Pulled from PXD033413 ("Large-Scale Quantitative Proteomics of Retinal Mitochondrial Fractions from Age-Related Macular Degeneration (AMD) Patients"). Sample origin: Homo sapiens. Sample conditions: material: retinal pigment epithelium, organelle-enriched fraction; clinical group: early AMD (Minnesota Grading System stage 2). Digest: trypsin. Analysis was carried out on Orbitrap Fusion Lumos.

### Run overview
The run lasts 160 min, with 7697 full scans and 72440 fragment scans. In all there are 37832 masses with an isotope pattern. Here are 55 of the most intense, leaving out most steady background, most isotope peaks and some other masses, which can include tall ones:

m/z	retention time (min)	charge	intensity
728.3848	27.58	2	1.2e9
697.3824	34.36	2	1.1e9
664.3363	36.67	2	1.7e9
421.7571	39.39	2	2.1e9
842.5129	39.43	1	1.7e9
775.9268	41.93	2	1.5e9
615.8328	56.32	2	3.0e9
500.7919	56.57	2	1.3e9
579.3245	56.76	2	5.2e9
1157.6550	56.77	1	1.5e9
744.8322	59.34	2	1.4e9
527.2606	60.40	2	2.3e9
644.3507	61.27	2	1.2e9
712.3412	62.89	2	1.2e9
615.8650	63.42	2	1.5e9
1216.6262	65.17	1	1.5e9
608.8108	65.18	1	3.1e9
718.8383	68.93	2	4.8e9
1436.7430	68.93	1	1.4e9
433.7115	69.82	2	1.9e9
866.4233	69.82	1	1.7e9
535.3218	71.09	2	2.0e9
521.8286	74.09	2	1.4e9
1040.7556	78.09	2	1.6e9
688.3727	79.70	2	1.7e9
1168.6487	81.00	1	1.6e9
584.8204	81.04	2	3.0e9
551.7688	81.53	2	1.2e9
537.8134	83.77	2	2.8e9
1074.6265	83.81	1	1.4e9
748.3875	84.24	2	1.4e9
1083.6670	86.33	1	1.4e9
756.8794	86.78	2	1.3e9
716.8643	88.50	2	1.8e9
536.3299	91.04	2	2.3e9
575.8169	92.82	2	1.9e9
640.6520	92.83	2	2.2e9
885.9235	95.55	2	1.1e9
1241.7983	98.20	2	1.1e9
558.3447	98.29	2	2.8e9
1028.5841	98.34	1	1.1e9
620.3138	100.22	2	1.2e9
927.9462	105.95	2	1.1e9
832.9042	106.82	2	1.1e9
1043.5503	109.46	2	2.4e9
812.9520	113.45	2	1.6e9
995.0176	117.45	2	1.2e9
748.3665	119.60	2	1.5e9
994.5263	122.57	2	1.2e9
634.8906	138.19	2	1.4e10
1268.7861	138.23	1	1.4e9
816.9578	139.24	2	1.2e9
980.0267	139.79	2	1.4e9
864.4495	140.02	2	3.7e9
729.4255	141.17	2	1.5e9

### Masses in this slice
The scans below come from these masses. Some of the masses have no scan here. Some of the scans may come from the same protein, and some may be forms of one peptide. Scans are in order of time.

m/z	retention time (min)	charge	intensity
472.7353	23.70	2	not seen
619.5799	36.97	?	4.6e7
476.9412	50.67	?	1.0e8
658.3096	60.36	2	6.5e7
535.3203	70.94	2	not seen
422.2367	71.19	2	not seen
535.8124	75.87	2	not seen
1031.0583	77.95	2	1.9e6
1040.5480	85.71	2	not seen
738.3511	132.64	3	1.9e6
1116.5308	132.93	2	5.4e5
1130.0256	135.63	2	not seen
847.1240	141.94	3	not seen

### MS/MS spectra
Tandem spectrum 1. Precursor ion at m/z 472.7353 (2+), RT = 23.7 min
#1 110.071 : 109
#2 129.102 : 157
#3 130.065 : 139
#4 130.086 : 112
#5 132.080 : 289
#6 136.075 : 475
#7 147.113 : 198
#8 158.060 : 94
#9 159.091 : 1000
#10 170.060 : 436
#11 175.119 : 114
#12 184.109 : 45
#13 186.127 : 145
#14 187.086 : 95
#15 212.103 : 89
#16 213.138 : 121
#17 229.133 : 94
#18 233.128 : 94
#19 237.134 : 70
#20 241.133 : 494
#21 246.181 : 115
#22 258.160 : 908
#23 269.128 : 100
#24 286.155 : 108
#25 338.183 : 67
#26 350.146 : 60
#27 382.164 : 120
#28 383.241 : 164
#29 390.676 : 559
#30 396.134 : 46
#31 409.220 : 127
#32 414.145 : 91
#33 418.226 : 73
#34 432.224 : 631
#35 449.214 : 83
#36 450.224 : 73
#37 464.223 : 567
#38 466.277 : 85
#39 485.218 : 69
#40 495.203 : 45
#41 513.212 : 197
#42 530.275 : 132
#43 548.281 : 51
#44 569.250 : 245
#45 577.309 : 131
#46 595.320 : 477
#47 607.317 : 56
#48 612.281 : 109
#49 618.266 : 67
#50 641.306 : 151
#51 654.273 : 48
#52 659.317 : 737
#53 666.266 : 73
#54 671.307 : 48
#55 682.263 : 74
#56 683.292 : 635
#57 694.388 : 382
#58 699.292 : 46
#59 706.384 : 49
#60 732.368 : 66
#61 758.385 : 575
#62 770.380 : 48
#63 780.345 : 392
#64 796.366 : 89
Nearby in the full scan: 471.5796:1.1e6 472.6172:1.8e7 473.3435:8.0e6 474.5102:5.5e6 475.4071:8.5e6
Peptide: WVEM(ox)HVK, 0.99
Protein: Retinol dehydrogenase 5 (RDH5, Q92781)
Annotated peaks:
m/z 110.071: Imm-H
m/z 129.102: y1-H2O
m/z 130.086: y1-NH3
m/z 147.113: y1
m/z 159.091: Imm-W
m/z 237.134: int HV
m/z 246.181: y2
m/z 258.160: a2
m/z 286.155: b2
m/z 350.146: b5^2
m/z 383.241: y3
m/z 390.676: b6-H2O^2
m/z 396.134: int EM(ox)H-H2O
m/z 414.145: int EM(ox)H
m/z 464.223: p-NH3^2
m/z 466.277: y4-CH4SO
m/z 513.212: int VEM(ox)H
m/z 530.275: y4
m/z 595.320: y5-CH4SO
m/z 641.306: y5-H2O
m/z 659.317: y5
m/z 694.388: y6-CH4SO
m/z 699.292: b5
m/z 758.385: y6
m/z 780.345: b6-H2O

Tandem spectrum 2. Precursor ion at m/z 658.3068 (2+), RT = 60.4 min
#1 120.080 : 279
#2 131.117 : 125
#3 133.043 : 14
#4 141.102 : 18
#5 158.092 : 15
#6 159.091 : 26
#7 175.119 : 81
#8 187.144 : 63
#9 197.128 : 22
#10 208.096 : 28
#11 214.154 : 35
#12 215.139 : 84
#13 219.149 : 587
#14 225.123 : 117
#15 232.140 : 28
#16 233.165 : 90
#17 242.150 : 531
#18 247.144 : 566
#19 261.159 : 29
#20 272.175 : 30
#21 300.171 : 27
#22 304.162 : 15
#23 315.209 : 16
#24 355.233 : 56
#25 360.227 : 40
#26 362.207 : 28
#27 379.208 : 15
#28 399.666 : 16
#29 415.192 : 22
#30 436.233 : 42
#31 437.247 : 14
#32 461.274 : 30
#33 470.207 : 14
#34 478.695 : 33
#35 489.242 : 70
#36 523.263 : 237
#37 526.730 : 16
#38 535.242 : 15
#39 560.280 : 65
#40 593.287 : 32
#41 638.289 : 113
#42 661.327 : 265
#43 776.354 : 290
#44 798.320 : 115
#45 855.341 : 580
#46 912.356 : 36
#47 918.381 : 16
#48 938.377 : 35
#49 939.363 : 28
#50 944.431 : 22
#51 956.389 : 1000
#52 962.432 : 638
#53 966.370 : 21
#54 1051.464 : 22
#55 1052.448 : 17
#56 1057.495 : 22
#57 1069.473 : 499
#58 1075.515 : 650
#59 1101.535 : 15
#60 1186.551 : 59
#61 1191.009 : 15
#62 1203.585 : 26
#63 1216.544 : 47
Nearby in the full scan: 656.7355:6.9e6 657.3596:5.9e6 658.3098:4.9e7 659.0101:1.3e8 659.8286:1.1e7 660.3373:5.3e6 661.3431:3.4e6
Peptide: VFITGC(cam)DSGFGR, 0.99
Protein: Retinol dehydrogenase 5 (RDH5, Q92781)
Annotated peaks:
m/z 120.080: Imm-F
m/z 133.043: Imm-C(cam)
m/z 158.092: y1-NH3
m/z 175.119: y1
m/z 187.144: int IT-CO
m/z 197.128: int IT-H2O
m/z 215.139: int IT
m/z 219.149: a2
m/z 232.140: y2
m/z 233.165: int FI-CO
m/z 247.144: b2
m/z 261.159: int FI
m/z 360.227: b3
m/z 362.207: int FIT
m/z 379.208: y3
m/z 399.666: y7^2
m/z 436.233: y4
m/z 461.274: b4
m/z 478.695: y9^2
m/z 523.263: y5
m/z 526.730: y10-NH3^2
m/z 535.242: y10^2
m/z 638.289: y6
m/z 798.320: y7
m/z 855.341: y8
m/z 938.377: y9-H2O
m/z 939.363: y9-NH3
m/z 956.389: y9
m/z 1051.464: y10-H2O
m/z 1052.448: y10-NH3
m/z 1069.473: y10
m/z 1216.544: y11

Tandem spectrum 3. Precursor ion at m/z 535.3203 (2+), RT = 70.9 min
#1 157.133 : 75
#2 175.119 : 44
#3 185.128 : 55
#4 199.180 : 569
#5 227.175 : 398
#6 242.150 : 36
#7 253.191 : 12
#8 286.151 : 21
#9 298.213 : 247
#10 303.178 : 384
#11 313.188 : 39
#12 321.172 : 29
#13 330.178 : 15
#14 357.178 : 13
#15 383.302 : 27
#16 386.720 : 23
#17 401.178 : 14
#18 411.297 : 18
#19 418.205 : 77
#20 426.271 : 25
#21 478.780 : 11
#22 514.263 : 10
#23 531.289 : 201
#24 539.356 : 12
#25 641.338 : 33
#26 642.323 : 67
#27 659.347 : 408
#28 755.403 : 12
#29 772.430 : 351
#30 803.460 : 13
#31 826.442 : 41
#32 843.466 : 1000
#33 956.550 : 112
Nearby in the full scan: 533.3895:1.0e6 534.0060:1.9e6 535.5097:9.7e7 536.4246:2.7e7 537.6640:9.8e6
Peptide: LLALQLDQR, 0.99
Protein: Retinol dehydrogenase 5 (RDH5, Q92781)
Annotated peaks:
m/z 157.133: int LA-CO
m/z 175.119: y1
m/z 185.128: int LA
m/z 199.180: a2
m/z 227.175: b2
m/z 242.150: int LQ
m/z 286.151: y2-NH3
m/z 298.213: b3
m/z 303.178: y2
m/z 313.188: int ALQ
m/z 321.172: y5-H2O^2
m/z 330.178: y5^2
m/z 357.178: int QLD
m/z 383.302: a4
m/z 386.720: y6^2
m/z 401.178: y3-NH3
m/z 411.297: b4
m/z 418.205: y3
m/z 426.271: int LALQ
m/z 478.780: y8^2
m/z 514.263: y4-NH3
m/z 531.289: y4
m/z 539.356: b5
m/z 641.338: y5-H2O
m/z 642.323: y5-NH3
m/z 659.347: y5
m/z 755.403: y6-NH3
m/z 772.430: y6
m/z 826.442: y7-NH3
m/z 843.466: y7
m/z 956.550: y8

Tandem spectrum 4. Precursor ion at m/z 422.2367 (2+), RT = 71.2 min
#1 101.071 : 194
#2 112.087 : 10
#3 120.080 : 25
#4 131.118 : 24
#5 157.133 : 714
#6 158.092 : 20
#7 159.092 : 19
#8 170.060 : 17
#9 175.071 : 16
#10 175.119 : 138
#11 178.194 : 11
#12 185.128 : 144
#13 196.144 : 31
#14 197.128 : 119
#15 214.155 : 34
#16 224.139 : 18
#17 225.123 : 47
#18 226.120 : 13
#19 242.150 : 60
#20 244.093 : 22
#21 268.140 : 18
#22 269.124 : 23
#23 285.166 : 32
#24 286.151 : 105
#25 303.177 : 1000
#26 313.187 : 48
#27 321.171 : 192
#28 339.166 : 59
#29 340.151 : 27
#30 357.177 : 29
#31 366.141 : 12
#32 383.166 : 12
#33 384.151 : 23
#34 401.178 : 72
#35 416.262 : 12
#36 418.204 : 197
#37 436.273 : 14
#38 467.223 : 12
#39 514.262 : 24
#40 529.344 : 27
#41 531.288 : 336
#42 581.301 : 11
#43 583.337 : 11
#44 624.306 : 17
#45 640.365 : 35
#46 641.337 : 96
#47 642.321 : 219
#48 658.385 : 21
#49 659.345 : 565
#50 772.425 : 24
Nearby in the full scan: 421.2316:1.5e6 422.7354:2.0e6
Compared with scan 3, this peptide measures about 226.17 Da lighter. Recurring here: that scan's y1, y2, y3, y4, y5 and y6. Shifted by that mass: scan 3's b4 to 185.128 (b2 here), b5 to 313.187 (b3 here).
Peptide: ALQLDQR, 0.99
Protein: Retinol dehydrogenase 5 (RDH5, Q92781)
Annotated peaks:
m/z 101.071: Imm-Q
m/z 112.087: Imm-R-NH3
m/z 157.133: a2
m/z 158.092: y1-NH3
m/z 175.119: y1
m/z 185.128: b2
m/z 214.155: int LQ-CO
m/z 242.150: int LQ
m/z 244.093: int DQ
m/z 285.166: y2-H2O
m/z 286.151: y2-NH3
m/z 303.177: y2
m/z 313.187: b3
m/z 321.171: y5-H2O^2
m/z 357.177: int QLD
m/z 401.178: y3-NH3
m/z 418.204: y3
m/z 514.262: y4-NH3
m/z 531.288: y4
m/z 641.337: y5-H2O
m/z 642.321: y5-NH3
m/z 659.345: y5
m/z 772.425: y6

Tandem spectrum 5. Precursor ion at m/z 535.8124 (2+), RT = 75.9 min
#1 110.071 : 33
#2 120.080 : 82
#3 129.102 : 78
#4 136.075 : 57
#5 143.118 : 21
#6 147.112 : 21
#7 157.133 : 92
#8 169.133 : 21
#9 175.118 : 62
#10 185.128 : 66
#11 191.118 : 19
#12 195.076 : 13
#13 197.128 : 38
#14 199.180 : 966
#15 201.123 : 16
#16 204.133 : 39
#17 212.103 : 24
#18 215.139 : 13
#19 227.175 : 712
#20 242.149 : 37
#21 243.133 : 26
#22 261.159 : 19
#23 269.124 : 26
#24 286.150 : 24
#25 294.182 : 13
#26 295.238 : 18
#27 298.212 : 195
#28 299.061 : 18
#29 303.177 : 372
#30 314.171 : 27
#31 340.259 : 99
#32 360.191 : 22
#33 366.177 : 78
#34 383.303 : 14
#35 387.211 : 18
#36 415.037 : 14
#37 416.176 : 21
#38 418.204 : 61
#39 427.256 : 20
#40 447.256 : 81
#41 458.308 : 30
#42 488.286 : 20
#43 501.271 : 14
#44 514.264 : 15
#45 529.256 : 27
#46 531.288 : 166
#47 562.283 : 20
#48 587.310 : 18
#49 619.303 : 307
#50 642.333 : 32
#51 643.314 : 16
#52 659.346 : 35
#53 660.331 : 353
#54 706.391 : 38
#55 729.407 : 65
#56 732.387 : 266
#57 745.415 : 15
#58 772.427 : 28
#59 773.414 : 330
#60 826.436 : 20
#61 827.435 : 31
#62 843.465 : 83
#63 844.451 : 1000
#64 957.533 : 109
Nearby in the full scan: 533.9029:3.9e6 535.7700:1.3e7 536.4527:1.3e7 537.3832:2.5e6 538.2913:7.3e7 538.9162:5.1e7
Relative to scan 3, this peptide measures about 0.98 Da heavier. The peaks in common include scan 3's b2, b3, y1, y2, y3 and y4. Shifted by that mass, divided by the ion's charge: scan 3's y5 to 660.331, y6 to 773.414, y6^2 to 387.211, y7 to 844.451, y8 to 957.533.
Peptide: LLALQ(deam)LDQR, 0.99
Protein: Retinol dehydrogenase 5 (RDH5, Q92781)
Annotated peaks:
m/z 157.133: int LA-CO
m/z 175.118: y1
m/z 185.128: int LA
m/z 199.180: a2
m/z 215.139: int LQ(deam)-CO
m/z 227.175: b2
m/z 243.133: int LQ(deam)
m/z 286.150: y2-NH3
m/z 298.212: b3
m/z 303.177: y2
m/z 314.171: int ALQ(deam)
m/z 387.211: y6^2
m/z 418.204: y3
m/z 427.256: int LALQ(deam)
m/z 514.264: y4-NH3
m/z 531.288: y4
m/z 660.331: y5
m/z 773.414: y6
m/z 826.436: y7-H2O
m/z 844.451: y7
m/z 957.533: y8

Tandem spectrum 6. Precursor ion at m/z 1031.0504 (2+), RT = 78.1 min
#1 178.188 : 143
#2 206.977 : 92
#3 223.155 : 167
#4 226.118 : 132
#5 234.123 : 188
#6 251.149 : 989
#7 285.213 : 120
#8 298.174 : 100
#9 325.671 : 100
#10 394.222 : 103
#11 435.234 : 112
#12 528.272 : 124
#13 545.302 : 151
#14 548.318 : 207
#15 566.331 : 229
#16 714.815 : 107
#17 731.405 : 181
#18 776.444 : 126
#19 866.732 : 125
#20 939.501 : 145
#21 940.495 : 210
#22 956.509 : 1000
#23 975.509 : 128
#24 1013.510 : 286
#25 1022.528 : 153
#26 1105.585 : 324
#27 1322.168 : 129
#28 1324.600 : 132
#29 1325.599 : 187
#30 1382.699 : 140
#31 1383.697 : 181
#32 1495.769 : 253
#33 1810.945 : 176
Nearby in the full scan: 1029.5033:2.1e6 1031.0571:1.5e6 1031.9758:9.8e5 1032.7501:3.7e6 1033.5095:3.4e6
Peptide: LHTTLLD(-h2o)ITDPQSVQQAAK, 0.15 / LHTTLLDITD(-h2o)PQSVQQAAK, 0.15 / LHTTLLDIT(-h2o)DPQSVQQAAK, 0.05
Positional isomers that this scan does not fully resolve.
Protein: Retinol dehydrogenase 5 (RDH5, Q92781), if the peptide is right
Annotated peaks (first sequence):
m/z 223.155: a2
m/z 226.118: int PQ
m/z 251.149: b2
m/z 435.234: b4-H2O
m/z 528.272: y5-NH3
m/z 545.302: y5
m/z 548.318: b5-H2O
m/z 566.331: b5
m/z 731.405: y7
m/z 939.501: y9-NH3
m/z 956.509: y9
m/z 1022.528: p-NH3^2
m/z 1105.585: b10
m/z 1382.699: y13
m/z 1383.697: y13+i
m/z 1495.769: y14
m/z 1810.945: y17

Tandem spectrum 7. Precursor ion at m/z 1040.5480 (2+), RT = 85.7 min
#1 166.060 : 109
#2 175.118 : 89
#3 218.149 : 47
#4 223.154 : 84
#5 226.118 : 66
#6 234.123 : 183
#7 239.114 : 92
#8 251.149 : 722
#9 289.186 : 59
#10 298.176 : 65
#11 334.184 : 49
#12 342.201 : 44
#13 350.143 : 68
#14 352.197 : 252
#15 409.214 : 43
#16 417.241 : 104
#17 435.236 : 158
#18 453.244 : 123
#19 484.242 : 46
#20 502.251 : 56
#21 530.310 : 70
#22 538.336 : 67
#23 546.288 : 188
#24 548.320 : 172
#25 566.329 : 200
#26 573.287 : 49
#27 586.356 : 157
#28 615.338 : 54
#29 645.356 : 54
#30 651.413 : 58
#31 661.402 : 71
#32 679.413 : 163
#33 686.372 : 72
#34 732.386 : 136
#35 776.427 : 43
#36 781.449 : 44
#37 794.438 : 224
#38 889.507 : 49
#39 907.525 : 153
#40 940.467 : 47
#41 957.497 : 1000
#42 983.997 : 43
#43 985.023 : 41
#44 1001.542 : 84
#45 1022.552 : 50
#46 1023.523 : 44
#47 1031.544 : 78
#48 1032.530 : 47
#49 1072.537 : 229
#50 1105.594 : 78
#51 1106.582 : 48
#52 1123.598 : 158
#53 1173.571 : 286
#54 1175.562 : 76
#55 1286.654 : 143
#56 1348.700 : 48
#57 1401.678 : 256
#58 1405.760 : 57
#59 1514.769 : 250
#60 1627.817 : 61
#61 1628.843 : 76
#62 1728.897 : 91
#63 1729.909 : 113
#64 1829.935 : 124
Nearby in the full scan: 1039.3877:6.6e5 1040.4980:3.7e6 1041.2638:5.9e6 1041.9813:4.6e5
Peptide: LHTTLLDITDPQSVQ(deam)QAAK, 0.90 / LHTTLLDITDPQSVQQ(deam)AAK, 0.05
Positional isomers that this scan does not fully resolve.
Protein: Retinol dehydrogenase 5 (RDH5, Q92781)
Annotated peaks (first sequence):
m/z 218.149: y2
m/z 223.154: a2
m/z 226.118: int PQ
m/z 239.114: int HT
m/z 251.149: b2
m/z 289.186: y3
m/z 334.184: b3-H2O
m/z 342.201: int LLD
m/z 352.197: b3
m/z 417.241: y4
m/z 435.236: b4-H2O
m/z 453.244: b4
m/z 538.336: a5
m/z 546.288: y5
m/z 548.320: b5-H2O
m/z 566.329: b5
m/z 645.356: y6
m/z 651.413: a6
m/z 661.402: b6-H2O
m/z 679.413: b6
m/z 732.386: y7
m/z 776.427: b7-H2O
m/z 794.438: b7
m/z 889.507: b8-H2O
m/z 907.525: b8
m/z 940.467: y9-NH3
m/z 957.497: y9
m/z 983.997: y18^2
m/z 1031.544: p-H2O^2
m/z 1072.537: y10
m/z 1105.594: b10-H2O
m/z 1123.598: b10
m/z 1173.571: y11
m/z 1286.654: y12
m/z 1348.700: b12
m/z 1401.678: y13
m/z 1514.769: y14
m/z 1728.897: y16
m/z 1729.909: y16+i
m/z 1829.935: y17

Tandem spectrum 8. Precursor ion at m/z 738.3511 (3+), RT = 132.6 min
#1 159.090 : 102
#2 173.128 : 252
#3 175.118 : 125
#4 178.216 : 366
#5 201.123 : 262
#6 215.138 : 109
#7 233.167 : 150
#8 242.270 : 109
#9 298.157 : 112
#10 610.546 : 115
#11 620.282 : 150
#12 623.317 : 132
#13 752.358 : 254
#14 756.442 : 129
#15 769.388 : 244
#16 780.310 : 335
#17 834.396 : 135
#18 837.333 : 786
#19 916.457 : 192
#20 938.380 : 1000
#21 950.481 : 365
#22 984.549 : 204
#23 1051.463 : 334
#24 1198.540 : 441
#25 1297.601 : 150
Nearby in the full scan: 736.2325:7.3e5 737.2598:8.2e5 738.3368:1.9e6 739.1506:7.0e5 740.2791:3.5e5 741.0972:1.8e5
Peptide: QSLPASNAFVFITGC(cam)D(-h2o)SGFGR, 0.30 / QSLPASNAFVFITGC(cam)DS(-h2o)GFGR, 0.05
Positional isomers that this scan does not fully resolve.
Protein: Retinol dehydrogenase 5 (RDH5, Q92781), if the peptide is right
Annotated peaks (first sequence):
m/z 173.128: int SL-CO
m/z 175.118: y1
m/z 201.123: int SL
m/z 215.138: int IT
m/z 620.282: y6
m/z 752.358: b8-NH3
m/z 769.388: b8
m/z 780.310: y7
m/z 837.333: y8
m/z 916.457: b9
m/z 938.380: y9
m/z 1051.463: y10
m/z 1198.540: y11
m/z 1297.601: y12

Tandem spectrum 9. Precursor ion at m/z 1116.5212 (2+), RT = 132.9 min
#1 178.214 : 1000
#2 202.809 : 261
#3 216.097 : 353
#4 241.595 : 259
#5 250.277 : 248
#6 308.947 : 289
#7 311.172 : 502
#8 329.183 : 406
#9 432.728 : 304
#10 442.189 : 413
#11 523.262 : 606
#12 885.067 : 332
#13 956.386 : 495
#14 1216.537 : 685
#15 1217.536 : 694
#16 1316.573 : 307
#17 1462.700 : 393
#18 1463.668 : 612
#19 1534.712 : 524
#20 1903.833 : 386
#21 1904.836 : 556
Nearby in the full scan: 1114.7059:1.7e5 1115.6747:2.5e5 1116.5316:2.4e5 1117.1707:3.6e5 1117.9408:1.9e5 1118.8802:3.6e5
Peptide: QSLPASN(deam)AFVFITGC(cam)DSGFGR, 0.30
Protein: Retinol dehydrogenase 5 (RDH5, Q92781), if the peptide is right
Annotated peaks:
m/z 216.097: b2
m/z 311.172: b3-H2O
m/z 329.183: b3
m/z 442.189: int PASN(deam)A
m/z 523.262: y5
m/z 956.386: y9
m/z 1216.537: y11
m/z 1217.536: y11+i

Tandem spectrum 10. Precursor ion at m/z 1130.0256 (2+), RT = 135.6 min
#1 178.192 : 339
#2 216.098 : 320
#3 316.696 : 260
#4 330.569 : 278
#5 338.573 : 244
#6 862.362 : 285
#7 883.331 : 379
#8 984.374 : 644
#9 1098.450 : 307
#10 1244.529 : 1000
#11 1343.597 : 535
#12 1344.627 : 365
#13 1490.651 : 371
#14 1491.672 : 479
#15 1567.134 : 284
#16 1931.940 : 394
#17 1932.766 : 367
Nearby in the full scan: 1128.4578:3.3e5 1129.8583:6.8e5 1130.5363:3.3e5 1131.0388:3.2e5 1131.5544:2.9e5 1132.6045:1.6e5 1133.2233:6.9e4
Peptide: QSLPASNAFVFITGC(cam)DS(fo)GFGR, 0.35
Protein: Retinol dehydrogenase 5 (RDH5, Q92781), if the peptide is right
Annotated peaks:
m/z 216.098: b2
m/z 883.331: y8
m/z 984.374: y9
m/z 1244.529: y11
m/z 1343.597: y12
m/z 1490.651: y13

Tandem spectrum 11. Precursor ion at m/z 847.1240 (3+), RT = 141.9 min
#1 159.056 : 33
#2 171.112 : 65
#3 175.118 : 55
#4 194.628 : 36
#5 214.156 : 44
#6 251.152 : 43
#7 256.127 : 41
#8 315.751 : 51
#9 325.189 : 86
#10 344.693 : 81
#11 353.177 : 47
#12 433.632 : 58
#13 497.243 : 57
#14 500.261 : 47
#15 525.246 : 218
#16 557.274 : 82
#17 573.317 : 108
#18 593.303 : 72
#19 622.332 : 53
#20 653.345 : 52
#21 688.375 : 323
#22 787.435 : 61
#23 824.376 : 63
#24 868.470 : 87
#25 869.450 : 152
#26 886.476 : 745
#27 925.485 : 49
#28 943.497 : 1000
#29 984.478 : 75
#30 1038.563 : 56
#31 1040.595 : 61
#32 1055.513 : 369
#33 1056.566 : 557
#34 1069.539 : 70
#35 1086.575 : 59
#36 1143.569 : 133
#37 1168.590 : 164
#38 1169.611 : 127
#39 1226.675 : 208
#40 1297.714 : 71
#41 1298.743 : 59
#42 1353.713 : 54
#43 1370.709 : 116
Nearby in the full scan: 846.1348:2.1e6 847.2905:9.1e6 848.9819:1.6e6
Peptide: EAGLFGLVNNAGVAGIIGPTPW(ox)LTR, 0.60 / EAGLFGLVNNAGVAGIIGPTP(ox)WLTR, 0.10
Positional isomers that this scan does not fully resolve.
Protein: Retinol dehydrogenase 5 (RDH5, Q92781), if the peptide is right
Annotated peaks (first sequence):
m/z 171.112: int GL
m/z 175.118: y1
m/z 256.127: int GPT
m/z 344.693: y5^2
m/z 353.177: b4-H2O
m/z 557.274: b6-H2O
m/z 573.317: y4-H2O
m/z 688.375: b7
m/z 787.435: b8
m/z 868.470: y7-H2O
m/z 869.450: y7-NH3
m/z 886.476: y7
m/z 925.485: y8-H2O
m/z 943.497: y8
m/z 1038.563: y9-H2O
m/z 1056.566: y9
m/z 1069.539: b11-NH3
m/z 1086.575: b11
m/z 1143.569: b12
m/z 1226.675: y11
m/z 1297.714: y12
m/z 1370.709: b15

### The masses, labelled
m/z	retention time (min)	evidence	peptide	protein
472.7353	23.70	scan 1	WVEM(ox)HVK	RDH5
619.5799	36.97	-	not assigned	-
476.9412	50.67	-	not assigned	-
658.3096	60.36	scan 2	VFITGC(cam)DSGFGR	RDH5
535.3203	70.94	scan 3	LLALQLDQR	RDH5
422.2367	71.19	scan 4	ALQLDQR	RDH5
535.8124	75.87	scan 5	LLALQ(deam)LDQR	RDH5
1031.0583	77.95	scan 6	LHTTLLD(-h2o)ITDPQSVQQAAK (only a guess)	RDH5, if the peptide is right
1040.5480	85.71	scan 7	LHTTLLDITDPQSVQ(deam)QAAK (site uncertain)	RDH5
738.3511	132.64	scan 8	QSLPASNAFVFITGC(cam)D(-h2o)SGFGR (only a guess)	RDH5, if the peptide is right
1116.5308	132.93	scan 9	QSLPASN(deam)AFVFITGC(cam)DSGFGR (only a guess)	RDH5, if the peptide is right
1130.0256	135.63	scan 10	QSLPASNAFVFITGC(cam)DS(fo)GFGR (only a guess)	RDH5, if the peptide is right
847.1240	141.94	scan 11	EAGLFGLVNNAGVAGIIGPTPW(ox)LTR (uncertain)	RDH5, if the peptide is right

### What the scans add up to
- Scans 1, 2, 3, 4, 5 and 7: 5 peptides of Retinol dehydrogenase 5 (RDH5, Q92781). These scans cover residues 31-51 and 76-101 of its 318 residues. Scans 6, 8, 9, 10 and 11 may belong here too.